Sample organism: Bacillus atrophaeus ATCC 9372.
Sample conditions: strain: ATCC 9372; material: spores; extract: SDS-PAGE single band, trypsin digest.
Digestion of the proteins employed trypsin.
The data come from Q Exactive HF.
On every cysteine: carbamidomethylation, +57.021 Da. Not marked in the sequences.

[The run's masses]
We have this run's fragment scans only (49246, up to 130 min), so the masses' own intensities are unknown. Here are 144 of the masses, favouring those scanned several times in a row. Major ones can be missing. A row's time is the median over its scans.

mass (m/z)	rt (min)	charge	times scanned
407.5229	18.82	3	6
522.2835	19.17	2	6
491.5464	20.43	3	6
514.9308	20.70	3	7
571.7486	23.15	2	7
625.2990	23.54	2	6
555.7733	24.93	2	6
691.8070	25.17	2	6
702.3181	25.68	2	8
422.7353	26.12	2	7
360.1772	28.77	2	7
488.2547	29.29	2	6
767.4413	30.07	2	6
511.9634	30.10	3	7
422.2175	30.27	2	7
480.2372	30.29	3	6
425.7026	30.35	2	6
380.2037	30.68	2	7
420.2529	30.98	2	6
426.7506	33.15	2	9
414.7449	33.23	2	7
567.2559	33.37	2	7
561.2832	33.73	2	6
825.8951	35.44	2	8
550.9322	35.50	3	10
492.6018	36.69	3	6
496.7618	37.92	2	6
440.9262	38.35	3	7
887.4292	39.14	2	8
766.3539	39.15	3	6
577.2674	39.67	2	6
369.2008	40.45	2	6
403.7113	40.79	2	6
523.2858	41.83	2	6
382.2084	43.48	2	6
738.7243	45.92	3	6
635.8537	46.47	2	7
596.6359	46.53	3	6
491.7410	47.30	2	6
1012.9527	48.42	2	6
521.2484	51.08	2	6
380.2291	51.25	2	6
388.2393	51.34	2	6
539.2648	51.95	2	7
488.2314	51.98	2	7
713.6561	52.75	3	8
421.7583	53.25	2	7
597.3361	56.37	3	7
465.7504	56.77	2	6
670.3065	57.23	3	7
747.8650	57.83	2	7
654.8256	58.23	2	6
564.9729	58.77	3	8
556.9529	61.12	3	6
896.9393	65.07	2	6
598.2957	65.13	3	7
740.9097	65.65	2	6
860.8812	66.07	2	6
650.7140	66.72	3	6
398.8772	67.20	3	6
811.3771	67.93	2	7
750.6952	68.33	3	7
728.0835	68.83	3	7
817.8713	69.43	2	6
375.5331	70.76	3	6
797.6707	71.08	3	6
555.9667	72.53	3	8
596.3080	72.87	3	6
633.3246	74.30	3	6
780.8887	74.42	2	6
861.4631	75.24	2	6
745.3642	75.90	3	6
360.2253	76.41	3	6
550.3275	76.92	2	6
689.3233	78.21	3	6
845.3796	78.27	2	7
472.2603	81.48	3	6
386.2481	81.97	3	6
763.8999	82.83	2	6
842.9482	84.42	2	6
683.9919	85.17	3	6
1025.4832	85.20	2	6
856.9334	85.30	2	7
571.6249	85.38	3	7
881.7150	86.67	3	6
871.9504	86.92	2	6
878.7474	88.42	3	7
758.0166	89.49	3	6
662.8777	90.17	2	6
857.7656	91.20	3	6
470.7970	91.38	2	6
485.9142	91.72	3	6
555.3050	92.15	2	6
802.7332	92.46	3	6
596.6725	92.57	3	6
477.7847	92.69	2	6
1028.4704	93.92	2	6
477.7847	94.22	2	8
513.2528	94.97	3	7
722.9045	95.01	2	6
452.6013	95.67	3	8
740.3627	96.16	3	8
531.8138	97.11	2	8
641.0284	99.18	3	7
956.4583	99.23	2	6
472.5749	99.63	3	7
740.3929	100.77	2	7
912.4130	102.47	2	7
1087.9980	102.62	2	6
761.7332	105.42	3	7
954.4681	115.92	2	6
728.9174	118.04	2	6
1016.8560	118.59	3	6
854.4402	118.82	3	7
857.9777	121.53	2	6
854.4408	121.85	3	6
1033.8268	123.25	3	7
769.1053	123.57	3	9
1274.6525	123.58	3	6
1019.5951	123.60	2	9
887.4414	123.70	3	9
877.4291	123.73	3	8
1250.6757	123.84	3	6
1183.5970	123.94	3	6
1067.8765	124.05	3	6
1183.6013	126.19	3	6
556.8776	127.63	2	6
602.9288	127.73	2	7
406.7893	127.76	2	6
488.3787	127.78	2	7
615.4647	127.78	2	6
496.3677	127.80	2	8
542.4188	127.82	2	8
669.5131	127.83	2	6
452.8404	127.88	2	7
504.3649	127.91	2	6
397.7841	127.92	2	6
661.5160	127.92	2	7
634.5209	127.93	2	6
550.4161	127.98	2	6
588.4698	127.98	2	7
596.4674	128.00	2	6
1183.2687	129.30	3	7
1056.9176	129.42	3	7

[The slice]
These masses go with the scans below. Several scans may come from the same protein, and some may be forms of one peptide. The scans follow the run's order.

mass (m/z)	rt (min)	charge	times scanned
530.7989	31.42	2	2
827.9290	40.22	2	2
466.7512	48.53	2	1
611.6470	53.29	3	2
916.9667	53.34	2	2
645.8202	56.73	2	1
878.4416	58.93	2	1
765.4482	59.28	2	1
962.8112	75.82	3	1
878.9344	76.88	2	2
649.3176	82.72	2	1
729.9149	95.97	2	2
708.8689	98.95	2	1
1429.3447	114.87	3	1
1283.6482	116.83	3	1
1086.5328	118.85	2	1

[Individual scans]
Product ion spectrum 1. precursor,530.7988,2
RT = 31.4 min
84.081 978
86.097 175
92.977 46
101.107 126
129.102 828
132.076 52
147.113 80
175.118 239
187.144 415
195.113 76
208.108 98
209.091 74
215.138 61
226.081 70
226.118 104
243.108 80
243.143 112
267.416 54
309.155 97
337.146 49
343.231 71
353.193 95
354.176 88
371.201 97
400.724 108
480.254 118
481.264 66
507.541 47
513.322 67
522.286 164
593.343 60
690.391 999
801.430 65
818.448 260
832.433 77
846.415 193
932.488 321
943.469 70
Top hit: KNQPISAFR - 0.99
Protein: C1q domain-containing protein (BATR1942_15130, A0ABM5M1M3)
Annotation:
175.118,y(1)
480.254,y(4)
593.343,y(5)
690.391,y(6)
818.448,y(7)
932.488,y(8)
243.143,b(2)
371.201,b(3)
801.430,y(7)-NH3
400.724,y(7)-H2O++
226.118,b(2)-NH3
353.193,b(3)-H2O
354.176,b(3)-NH3
101.107,a(1)
522.286,p-NH3++
243.108,internal NQ
84.081,immonium K-NH3
86.097,immonium L/I

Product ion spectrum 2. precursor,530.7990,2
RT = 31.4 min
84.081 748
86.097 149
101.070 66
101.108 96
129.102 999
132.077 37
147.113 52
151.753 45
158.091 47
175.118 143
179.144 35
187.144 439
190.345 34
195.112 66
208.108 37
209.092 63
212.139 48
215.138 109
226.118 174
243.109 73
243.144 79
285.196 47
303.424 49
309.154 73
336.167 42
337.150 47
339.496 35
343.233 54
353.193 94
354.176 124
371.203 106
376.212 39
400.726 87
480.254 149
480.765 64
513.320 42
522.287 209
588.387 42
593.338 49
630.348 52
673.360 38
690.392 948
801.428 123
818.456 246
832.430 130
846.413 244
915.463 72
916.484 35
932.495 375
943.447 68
Same precursor as scan 1 and at about the same time. Shared peaks include that scan's b(2), b(3), y(1), y(4), y(5), y(6), y(7) and y(8).
Top hit: KNQPISAFR - 0.99
Protein: C1q domain-containing protein (BATR1942_15130, A0ABM5M1M3)
Annotation:
175.118,y(1)
480.254,y(4)
593.338,y(5)
690.392,y(6)
818.456,y(7)
932.495,y(8)
243.144,b(2)
371.203,b(3)
158.091,y(1)-NH3
673.360,y(6)-NH3
801.428,y(7)-NH3
400.726,y(7)-H2O++
915.463,y(8)-NH3
226.118,b(2)-NH3
353.193,b(3)-H2O
354.176,b(3)-NH3
101.108,a(1)
522.287,p-NH3++
243.109,internal NQ
84.081,immonium K-NH3
86.097,immonium L/I
101.070,immonium Q

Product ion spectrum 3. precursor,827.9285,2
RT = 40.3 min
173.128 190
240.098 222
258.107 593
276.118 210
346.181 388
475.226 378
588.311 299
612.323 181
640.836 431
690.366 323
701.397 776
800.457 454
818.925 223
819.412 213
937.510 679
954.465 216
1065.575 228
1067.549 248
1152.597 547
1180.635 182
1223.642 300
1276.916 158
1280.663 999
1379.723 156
Top hit: SSTVGASQHVIIENGR - 0.99
Protein: YjbQ family protein (BATR1942_13475, A0ABN3ZH30)
Annotation:
346.181,y(3)
475.226,y(4)
588.311,y(5)
701.397,y(6)
800.457,y(7)
937.510,y(8)
1065.575,y(9)
1152.597,y(10)
1223.642,y(11)
612.323,y(11)++
1280.663,y(12)
640.836,y(12)++
1379.723,y(13)
690.366,y(13)++
276.118,b(3)
954.465,b(10)
1067.549,b(11)
1180.635,b(12)
258.107,b(3)-H2O
818.925,p-H2O++
819.412,p-NH3++

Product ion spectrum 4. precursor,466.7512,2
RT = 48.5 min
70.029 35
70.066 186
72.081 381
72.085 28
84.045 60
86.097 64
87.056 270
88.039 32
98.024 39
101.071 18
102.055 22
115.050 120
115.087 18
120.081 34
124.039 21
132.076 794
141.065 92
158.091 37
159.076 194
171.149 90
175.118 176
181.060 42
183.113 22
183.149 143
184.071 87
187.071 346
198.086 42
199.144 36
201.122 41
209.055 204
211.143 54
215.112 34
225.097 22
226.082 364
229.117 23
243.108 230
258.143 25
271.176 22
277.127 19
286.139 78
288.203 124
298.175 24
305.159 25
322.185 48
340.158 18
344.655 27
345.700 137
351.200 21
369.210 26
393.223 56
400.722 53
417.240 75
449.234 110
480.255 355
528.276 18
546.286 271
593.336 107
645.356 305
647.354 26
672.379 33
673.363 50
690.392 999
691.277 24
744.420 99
Compared with scan 1, the neutral mass is about 128.10 Da lighter. Recurring here: scan 1's y(1), y(4), y(5) and y(6). Shifted by that mass: scan 1's b(3) to 243.108 (b(2) here).
Top hit: NQPISAFR - 0.99
Protein: C1q domain-containing protein (BATR1942_15130, A0ABM5M1M3)
Annotation:
175.118,y(1)
322.185,y(2)
393.223,y(3)
480.255,y(4)
593.336,y(5)
690.392,y(6)
345.700,y(6)++
243.108,b(2)
340.158,b(3)
158.091,y(1)-NH3
305.159,y(2)-NH3
672.379,y(6)-H2O
673.363,y(6)-NH3
400.722,y(7)-H2O++
225.097,b(2)-H2O
226.082,b(2)-NH3
87.056,a(1)
215.112,a(2)
141.065,internal SA-H2O
159.076,internal SA
183.113,internal IS-H2O
183.149,internal PI-CO
201.122,internal IS
211.143,internal PI
298.175,internal PIS
369.210,internal PISA
70.066,immonium P
84.045,immonium Q-NH3
86.097,immonium L/I
101.071,immonium Q
120.081,immonium F
Probably co-isolated: GEVVEELR [z=2] - b(2) 187.071, b(3) 286.139, y(2) 288.203, y(4) 546.286, y(5) 645.356, y(6) 744.420

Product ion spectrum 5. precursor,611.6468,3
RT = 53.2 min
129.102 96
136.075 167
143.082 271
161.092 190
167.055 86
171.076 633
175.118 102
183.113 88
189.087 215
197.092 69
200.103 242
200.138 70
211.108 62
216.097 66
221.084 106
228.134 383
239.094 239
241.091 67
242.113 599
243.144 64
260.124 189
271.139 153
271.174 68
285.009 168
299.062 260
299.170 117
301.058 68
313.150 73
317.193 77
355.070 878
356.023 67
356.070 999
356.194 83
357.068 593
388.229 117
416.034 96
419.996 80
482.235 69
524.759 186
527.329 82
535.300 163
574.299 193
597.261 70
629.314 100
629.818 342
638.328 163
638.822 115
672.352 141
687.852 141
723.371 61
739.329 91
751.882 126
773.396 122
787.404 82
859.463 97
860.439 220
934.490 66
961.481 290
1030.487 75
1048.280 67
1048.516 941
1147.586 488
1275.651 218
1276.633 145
Top hit: STAAGAVQVSTSTHFAAAR - 0.99
Protein: C1q domain-containing protein (BATR1942_15130, A0ABM5M1M3)
Annotation:
175.118,y(1)
317.193,y(3)
388.229,y(4)
535.300,y(5)
672.352,y(6)
773.396,y(7)
860.439,y(8)
961.481,y(9)
1048.516,y(10)
524.759,y(10)++
1147.586,y(11)
574.299,y(11)++
1275.651,y(12)
638.328,y(12)++
687.852,y(13)++
723.371,y(14)++
751.882,y(15)++
787.404,y(16)++
189.087,b(2)
260.124,b(3)
1030.487,y(10)-H2O
629.314,y(12)-H2O++
629.818,y(12)-NH3++
171.076,b(2)-H2O
242.113,b(3)-H2O
313.150,b(4)-H2O
161.092,a(2)
143.082,internal AA
200.103,internal AAG
200.138,internal VQ-CO
228.134,internal VQ
271.139,internal AAGA
299.170,internal AVQ
356.194,internal GAVQ

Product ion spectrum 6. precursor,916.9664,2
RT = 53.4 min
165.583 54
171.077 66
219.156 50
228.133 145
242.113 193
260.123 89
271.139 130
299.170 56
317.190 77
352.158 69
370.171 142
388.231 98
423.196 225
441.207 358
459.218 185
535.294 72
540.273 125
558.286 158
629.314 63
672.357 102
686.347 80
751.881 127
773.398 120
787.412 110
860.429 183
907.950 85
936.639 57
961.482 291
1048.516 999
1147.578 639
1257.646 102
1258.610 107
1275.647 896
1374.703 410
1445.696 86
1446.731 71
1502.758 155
The same neutral mass as scan 5, at another charge and at about the same time. Recurring here: scan 5's y(7), y(8), y(9), y(10), y(11), y(12), y(15)++ and y(16)++.
Top hit: STAAGAVQVSTSTHFAAAR - 0.99
Protein: C1q domain-containing protein (BATR1942_15130, A0ABM5M1M3)
Annotation:
317.190,y(3)
388.231,y(4)
535.294,y(5)
672.357,y(6)
773.398,y(7)
860.429,y(8)
961.482,y(9)
1048.516,y(10)
1147.578,y(11)
1275.647,y(12)
1374.703,y(13)
1502.758,y(15)
751.881,y(15)++
787.412,y(16)++
260.123,b(3)
459.218,b(6)
558.286,b(7)
686.347,b(8)
1445.696,b(15)
1257.646,y(12)-H2O
1258.610,y(12)-NH3
629.314,y(12)-H2O++
171.077,b(2)-H2O
242.113,b(3)-H2O
370.171,b(5)-H2O
441.207,b(6)-H2O
540.273,b(7)-H2O
907.950,p-H2O++
228.133,internal VQ
271.139,internal AAGA
299.170,internal AVQ

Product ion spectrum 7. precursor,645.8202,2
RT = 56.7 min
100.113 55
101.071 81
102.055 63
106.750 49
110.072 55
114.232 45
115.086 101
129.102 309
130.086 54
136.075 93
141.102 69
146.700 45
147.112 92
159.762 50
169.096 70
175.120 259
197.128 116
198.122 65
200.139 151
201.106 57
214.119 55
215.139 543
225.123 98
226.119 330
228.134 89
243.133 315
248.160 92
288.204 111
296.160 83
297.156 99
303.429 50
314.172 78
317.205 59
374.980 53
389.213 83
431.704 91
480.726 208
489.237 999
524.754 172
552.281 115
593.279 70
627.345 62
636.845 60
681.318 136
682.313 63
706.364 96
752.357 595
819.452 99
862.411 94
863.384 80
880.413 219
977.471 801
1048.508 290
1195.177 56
Top hit: EIAPQAEYVDR - 0.99
Protein: Acyl-CoA dehydrogenase, short-chain specific (BATR1942_07185, A0ABM5LX68)
Annotation:
175.120,y(1)
389.213,y(3)
552.281,y(4)
681.318,y(5)
752.357,y(6)
880.413,y(7)
977.471,y(8)
489.237,y(8)++
1048.508,y(9)
524.754,y(9)++
243.133,b(2)
314.172,b(3)
862.411,y(7)-H2O
863.384,y(7)-NH3
431.704,y(7)-H2O++
480.726,y(8)-NH3++
225.123,b(2)-H2O
296.160,b(3)-H2O
102.055,a(1)
215.139,a(2)
141.102,internal AP-CO
169.096,internal AP
198.122,internal PQ-CO
226.119,internal PQ
297.156,internal APQ
101.071,immonium Q
136.075,immonium Y

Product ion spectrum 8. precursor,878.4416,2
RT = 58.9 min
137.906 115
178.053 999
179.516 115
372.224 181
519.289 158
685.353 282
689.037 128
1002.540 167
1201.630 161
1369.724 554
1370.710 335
Top hit: NGNTPAAQQNQLFGPAK - 0.90
Protein: C1q domain-containing protein (BATR1942_15130, A0ABM5M1M3)
Annotation:
372.224,y(4)
519.289,y(5)
1002.540,y(9)
1201.630,y(11)
1369.724,y(13)
685.353,y(13)++

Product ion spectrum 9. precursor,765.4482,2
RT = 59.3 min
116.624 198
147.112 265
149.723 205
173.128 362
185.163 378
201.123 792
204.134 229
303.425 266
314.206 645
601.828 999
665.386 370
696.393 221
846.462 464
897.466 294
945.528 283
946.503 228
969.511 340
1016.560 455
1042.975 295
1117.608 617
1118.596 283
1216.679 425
Top hit: TVIVTAVTGKNELGK - 0.99
Protein: Acyl-CoA dehydrogenase, short-chain specific (BATR1942_07185, A0ABM5LX68)
Annotation:
147.112,y(1)
204.134,y(2)
846.462,y(8)
945.528,y(9)
1016.560,y(10)
1117.608,y(11)
1216.679,y(12)
665.386,y(13)++
201.123,b(2)
314.206,b(3)
173.128,a(2)

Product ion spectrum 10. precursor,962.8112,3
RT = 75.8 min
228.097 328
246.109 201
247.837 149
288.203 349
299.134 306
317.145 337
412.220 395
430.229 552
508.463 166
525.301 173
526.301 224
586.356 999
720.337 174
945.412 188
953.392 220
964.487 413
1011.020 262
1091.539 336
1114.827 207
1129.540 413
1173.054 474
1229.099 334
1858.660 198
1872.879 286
Top hit: SGTALIYCPHTTAGITINENADPDVKK - 0.60
Protein: YjbQ family protein (BATR1942_13475, A0ABN3ZH30), if the peptide is right
Annotation:
586.356,y(5)
1129.540,y(10)
1011.020,y(19)++
1229.099,y(22)++
246.109,b(3)
317.145,b(4)
430.229,b(5)
228.097,b(3)-H2O
299.134,b(4)-H2O
412.220,b(5)-H2O
525.301,b(6)-H2O

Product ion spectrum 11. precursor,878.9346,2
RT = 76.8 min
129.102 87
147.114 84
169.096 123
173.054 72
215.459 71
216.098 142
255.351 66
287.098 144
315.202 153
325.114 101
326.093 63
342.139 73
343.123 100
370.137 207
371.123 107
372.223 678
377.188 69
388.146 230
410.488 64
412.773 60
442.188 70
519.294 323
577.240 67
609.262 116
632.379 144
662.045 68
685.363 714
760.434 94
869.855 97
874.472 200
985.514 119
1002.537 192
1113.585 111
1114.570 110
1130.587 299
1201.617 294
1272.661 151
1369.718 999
Against scan 8, this peptide measures about 0.99 Da heavier. The peaks in common include that scan's y(4), y(5), y(9), y(11), y(13) and y(13)++.
Top hit: N[+0.9840]GNTPAAQQNQLFGPAK - 0.98
Protein: C1q domain-containing protein (BATR1942_15130, A0ABM5M1M3)
Annotation:
147.114,y(1)
315.202,y(3)
372.223,y(4)
519.294,y(5)
632.379,y(6)
760.434,y(7)
874.472,y(8)
1002.537,y(9)
1130.587,y(10)
1201.617,y(11)
1272.661,y(12)
1369.718,y(13)
685.363,y(13)++
173.054,b(2)
287.098,b(3)
388.146,b(4)
129.102,y(1)-H2O
985.514,y(9)-NH3
1113.585,y(10)-NH3
370.137,b(4)-H2O
371.123,b(4)-NH3
609.262,b(7)-H2O
169.096,internal PA
216.098,internal NT

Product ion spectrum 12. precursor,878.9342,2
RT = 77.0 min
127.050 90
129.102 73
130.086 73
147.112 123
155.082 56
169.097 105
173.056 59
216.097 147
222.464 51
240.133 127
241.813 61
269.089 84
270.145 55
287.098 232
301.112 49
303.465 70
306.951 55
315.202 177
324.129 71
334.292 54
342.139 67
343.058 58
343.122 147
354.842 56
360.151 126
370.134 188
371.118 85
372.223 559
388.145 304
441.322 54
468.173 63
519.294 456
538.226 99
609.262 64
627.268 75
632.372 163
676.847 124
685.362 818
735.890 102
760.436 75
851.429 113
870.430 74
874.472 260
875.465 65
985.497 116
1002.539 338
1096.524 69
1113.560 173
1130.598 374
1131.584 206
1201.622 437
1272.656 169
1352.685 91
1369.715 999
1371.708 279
The same precursor as scan 11 and at about the same time. Recurring here: scan 11's y(7), y(8), y(9), y(10), y(11), y(12), y(13) and y(13)++.
Top hit: N[+0.9840]GNTPAAQQNQLFGPAK - 0.98
Protein: C1q domain-containing protein (BATR1942_15130, A0ABM5M1M3)
Annotation:
147.112,y(1)
315.202,y(3)
372.223,y(4)
519.294,y(5)
632.372,y(6)
760.436,y(7)
874.472,y(8)
1002.539,y(9)
1130.598,y(10)
1201.622,y(11)
1272.656,y(12)
1369.715,y(13)
685.362,y(13)++
735.890,y(14)++
173.056,b(2)
287.098,b(3)
388.145,b(4)
627.268,b(7)
129.102,y(1)-H2O
130.086,y(1)-NH3
985.497,y(9)-NH3
1113.560,y(10)-NH3
1352.685,y(13)-NH3
676.847,y(13)-NH3++
269.089,b(3)-H2O
370.134,b(4)-H2O
371.118,b(4)-NH3
468.173,b(5)-NH3
538.226,b(6)-H2O
609.262,b(7)-H2O
360.151,a(4)
870.430,p-NH3++
155.082,internal GP
169.097,internal PA
216.097,internal NT
240.133,internal PAA
270.145,internal TPA

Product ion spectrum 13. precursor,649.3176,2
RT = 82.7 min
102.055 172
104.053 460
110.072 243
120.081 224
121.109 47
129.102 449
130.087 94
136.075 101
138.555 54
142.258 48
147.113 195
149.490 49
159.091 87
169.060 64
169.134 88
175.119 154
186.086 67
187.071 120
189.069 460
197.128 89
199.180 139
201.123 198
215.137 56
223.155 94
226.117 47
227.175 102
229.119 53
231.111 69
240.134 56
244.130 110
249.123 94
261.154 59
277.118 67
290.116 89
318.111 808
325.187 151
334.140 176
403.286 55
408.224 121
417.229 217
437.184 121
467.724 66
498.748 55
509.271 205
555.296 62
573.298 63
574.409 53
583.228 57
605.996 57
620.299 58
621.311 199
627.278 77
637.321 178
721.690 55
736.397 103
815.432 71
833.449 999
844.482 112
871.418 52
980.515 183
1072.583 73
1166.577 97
Top hit: MGEFPVQTFNK - 0.99
Protein: Acyl-CoA dehydrogenase, short-chain specific (BATR1942_07185, A0ABM5LX68)
Annotation:
147.113,y(1)
261.154,y(2)
408.224,y(3)
509.271,y(4)
637.321,y(5)
736.397,y(6)
833.449,y(7)
417.229,y(7)++
980.515,y(8)
1166.577,y(10)
189.069,b(2)
318.111,b(3)
129.102,y(1)-H2O
130.087,y(1)-NH3
244.130,y(2)-NH3
620.299,y(5)-NH3
815.432,y(7)-H2O
290.116,a(3)
169.060,internal GE-H2O
169.134,internal PV-CO
187.071,internal GE
197.128,internal PV
231.111,internal TF-H2O
249.123,internal TF
277.118,internal EF
325.187,internal PVQ
334.140,internal GEF
573.298,internal PVQTF
102.055,immonium E
104.053,immonium M
120.081,immonium F

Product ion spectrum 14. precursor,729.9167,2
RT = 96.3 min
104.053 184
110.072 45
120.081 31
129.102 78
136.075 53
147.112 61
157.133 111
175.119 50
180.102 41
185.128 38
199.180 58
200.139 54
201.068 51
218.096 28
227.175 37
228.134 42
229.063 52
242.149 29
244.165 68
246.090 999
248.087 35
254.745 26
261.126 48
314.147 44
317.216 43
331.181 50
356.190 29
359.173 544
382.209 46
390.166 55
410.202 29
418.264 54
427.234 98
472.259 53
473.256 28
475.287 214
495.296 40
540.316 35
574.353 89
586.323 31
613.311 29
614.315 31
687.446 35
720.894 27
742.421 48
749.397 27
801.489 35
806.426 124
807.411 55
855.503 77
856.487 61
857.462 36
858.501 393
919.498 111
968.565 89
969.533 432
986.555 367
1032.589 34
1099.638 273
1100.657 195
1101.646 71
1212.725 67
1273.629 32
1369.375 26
Top hit: MNIIQGNLVGTGLK isolated at M+1 - 0.90
Protein: 6,7-dimethyl-8-ribityllumazine synthase (ribH, A0ABM5LYD6)
Annotation:
147.112,y(1)
317.216,y(3)
418.264,y(4)
475.287,y(5)
574.353,y(6)
687.446,y(7)
801.489,y(8)
858.501,y(9)
986.555,y(10)
1099.638,y(11)
1212.725,y(12)
246.090,b(2)
359.173,b(3)
472.259,b(4)
129.102,y(1)-H2O
969.533,y(10)-NH3
229.063,b(2)-NH3
218.096,a(2)
331.181,a(3)
720.894,p-NH3++
199.180,internal II-CO
200.139,internal NI-CO
227.175,internal II
228.134,internal NI
242.149,internal IQ
104.053,immonium M

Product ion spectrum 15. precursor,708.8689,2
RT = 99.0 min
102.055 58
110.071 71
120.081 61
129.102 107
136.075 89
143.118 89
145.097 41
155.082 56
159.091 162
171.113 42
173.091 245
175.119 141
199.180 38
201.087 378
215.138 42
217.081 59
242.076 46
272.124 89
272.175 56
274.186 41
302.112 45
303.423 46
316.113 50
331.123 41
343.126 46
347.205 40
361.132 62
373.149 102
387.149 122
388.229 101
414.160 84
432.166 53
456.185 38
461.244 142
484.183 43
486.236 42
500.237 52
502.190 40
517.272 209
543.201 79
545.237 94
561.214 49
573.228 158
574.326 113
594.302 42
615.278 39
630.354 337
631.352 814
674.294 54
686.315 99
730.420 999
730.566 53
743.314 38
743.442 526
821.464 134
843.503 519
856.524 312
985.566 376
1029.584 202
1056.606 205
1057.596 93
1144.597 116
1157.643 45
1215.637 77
Top hit: GSDTAEILLENVR - 0.99
Protein: Acyl-CoA dehydrogenase, short-chain specific (BATR1942_07185, A0ABM5LX68)
Annotation:
175.119,y(1)
274.186,y(2)
388.229,y(3)
517.272,y(4)
630.354,y(5)
743.442,y(6)
856.524,y(7)
985.566,y(8)
1056.606,y(9)
1157.643,y(10)
361.132,b(4)
432.166,b(5)
561.214,b(6)
674.294,b(7)
242.076,b(3)-H2O
343.126,b(4)-H2O
414.160,b(5)-H2O
543.201,b(6)-H2O
102.055,immonium E

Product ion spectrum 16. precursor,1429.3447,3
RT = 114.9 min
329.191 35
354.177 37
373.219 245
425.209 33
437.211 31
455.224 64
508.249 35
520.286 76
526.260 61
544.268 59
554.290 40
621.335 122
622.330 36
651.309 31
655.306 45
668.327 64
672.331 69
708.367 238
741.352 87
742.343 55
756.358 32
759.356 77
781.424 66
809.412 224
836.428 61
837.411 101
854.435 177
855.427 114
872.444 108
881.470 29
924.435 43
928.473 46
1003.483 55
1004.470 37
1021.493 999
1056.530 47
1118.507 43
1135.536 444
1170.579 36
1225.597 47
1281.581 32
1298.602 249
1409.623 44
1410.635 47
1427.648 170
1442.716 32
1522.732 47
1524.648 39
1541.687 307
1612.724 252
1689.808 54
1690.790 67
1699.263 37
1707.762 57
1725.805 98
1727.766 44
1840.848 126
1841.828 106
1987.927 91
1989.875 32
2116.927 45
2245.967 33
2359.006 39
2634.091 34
Top hit: AVNSTAQSLPANAASGVLFQNEQFDLANEYNPDTSTFTPR - 0.99
Protein: C1q domain-containing protein (BATR1942_15130, A0ABM5M1M3)
Annotation:
373.219,y(3)
520.286,y(4)
621.335,y(5)
708.367,y(6)
809.412,y(7)
924.435,y(8)
1021.493,y(9)
1135.536,y(10)
1298.602,y(11)
1427.648,y(12)
1541.687,y(13)
1612.724,y(14)
1725.805,y(15)
1840.848,y(16)
544.268,b(6)
672.331,b(7)
759.356,b(8)
872.444,b(9)
1003.483,y(9)-H2O
1004.470,y(9)-NH3
1118.507,y(10)-NH3
1281.581,y(11)-NH3
1409.623,y(12)-H2O
1524.648,y(13)-NH3
1699.263,y(31)-NH3++
354.177,b(4)-H2O
455.224,b(5)-H2O
526.260,b(6)-H2O
655.306,b(7)-NH3
741.352,b(8)-H2O
742.343,b(8)-NH3
854.435,b(9)-H2O
855.427,b(9)-NH3
1522.732,b(17)-NH3
1410.635,y(12)-H2O isotope

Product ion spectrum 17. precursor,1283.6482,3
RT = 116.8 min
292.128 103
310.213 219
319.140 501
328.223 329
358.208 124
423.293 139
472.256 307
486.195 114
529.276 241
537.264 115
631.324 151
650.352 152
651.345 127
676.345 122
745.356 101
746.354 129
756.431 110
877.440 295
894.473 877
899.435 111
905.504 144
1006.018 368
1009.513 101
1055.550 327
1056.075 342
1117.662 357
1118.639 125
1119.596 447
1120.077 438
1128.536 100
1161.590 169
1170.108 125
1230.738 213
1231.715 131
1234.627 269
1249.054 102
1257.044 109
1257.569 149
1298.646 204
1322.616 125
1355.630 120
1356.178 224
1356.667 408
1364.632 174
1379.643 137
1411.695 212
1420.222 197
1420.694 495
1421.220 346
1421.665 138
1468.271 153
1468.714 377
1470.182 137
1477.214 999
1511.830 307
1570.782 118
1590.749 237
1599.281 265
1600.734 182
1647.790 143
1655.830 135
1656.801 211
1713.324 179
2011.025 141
Top hit: no confident match

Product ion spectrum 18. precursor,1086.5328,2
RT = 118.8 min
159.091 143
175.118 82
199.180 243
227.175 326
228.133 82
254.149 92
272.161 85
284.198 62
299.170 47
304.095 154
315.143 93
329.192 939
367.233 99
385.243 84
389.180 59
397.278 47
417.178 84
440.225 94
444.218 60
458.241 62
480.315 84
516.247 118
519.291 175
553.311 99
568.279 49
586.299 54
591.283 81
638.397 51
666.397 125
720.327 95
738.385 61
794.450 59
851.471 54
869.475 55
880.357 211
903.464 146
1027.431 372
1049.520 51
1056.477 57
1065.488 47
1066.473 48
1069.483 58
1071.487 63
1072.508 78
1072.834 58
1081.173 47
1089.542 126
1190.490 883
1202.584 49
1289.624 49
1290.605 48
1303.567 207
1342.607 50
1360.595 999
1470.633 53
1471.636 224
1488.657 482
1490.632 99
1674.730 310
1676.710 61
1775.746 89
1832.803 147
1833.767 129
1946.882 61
Top hit: LLLGTWQGIYFCEFDGPR - 0.99
Protein: YjbQ family protein (BATR1942_13475, A0ABN3ZH30)
Annotation:
175.118,y(1)
329.192,y(3)
444.218,y(4)
591.283,y(5)
720.327,y(6)
880.357,y(7)
1027.431,y(8)
1190.490,y(9)
1303.567,y(10)
1360.595,y(11)
1488.657,y(12)
1674.730,y(13)
1832.803,y(15)
227.175,b(2)
397.278,b(4)
869.475,b(8)
1470.633,y(12)-H2O
1471.636,y(12)-NH3
480.315,b(5)-H2O
666.397,b(6)-H2O
794.450,b(7)-H2O
851.471,b(8)-H2O
199.180,a(2)
254.149,internal LGT-H2O
272.161,internal LGT
284.198,internal LLG
299.170,internal QGI
315.143,internal WQ
385.243,internal LLGT
417.178,internal FDGP
458.241,internal LGTW
159.091,immonium W

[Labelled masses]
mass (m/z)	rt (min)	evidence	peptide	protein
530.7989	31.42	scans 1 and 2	KNQPISAFR	C1q domain-containing protein (A0ABM5M1M3)
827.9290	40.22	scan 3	SSTVGASQHVIIENGR	YjbQ family protein (A0ABN3ZH30)
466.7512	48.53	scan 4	NQPISAFR	C1q domain-containing protein (A0ABM5M1M3)
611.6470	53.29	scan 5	STAAGAVQVSTSTHFAAAR	C1q domain-containing protein (A0ABM5M1M3)
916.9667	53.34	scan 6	STAAGAVQVSTSTHFAAAR	C1q domain-containing protein (A0ABM5M1M3)
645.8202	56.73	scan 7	EIAPQAEYVDR	Acyl-CoA dehydrogenase, short-chain specific (A0ABM5LX68)
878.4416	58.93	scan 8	NGNTPAAQQNQLFGPAK	C1q domain-containing protein (A0ABM5M1M3)
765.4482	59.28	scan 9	TVIVTAVTGKNELGK	Acyl-CoA dehydrogenase, short-chain specific (A0ABM5LX68)
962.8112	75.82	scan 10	SGTALIYCPHTTAGITINENADPDVKK (uncertain)	YjbQ family protein (A0ABN3ZH30), if the peptide is right
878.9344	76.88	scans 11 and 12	N[+0.9840]GNTPAAQQNQLFGPAK	C1q domain-containing protein (A0ABM5M1M3)
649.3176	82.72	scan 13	MGEFPVQTFNK	Acyl-CoA dehydrogenase, short-chain specific (A0ABM5LX68)
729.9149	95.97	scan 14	MNIIQGNLVGTGLK isolated at M+1	ribH
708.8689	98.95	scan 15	GSDTAEILLENVR	Acyl-CoA dehydrogenase, short-chain specific (A0ABM5LX68)
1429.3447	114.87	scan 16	AVNSTAQSLPANAASGVLFQNEQFDLANEYNPDTSTFTPR	C1q domain-containing protein (A0ABM5M1M3)
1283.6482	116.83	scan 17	not assigned	-
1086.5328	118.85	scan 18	LLLGTWQGIYFCEFDGPR	YjbQ family protein (A0ABN3ZH30)

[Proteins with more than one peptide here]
- Scans 1, 2, 4, 5, 6, 8, 11, 12 and 16: 5 peptides of C1q domain-containing protein (BATR1942_15130, A0ABM5M1M3). These scans cover residues 28-92 and 161-179 of its 185 residues.
- Scans 3 and 18: 2 peptides of YjbQ family protein (BATR1942_13475, A0ABN3ZH30). These scans cover residues 89-122 of its 132 residues. Scan 10 may belong here too.
- Scans 7, 9, 13 and 15: 4 peptides of Acyl-CoA dehydrogenase, short-chain specific (BATR1942_07185, A0ABM5LX68). These scans cover residues 23-44, 165-179 and 207-219 of its 380 residues.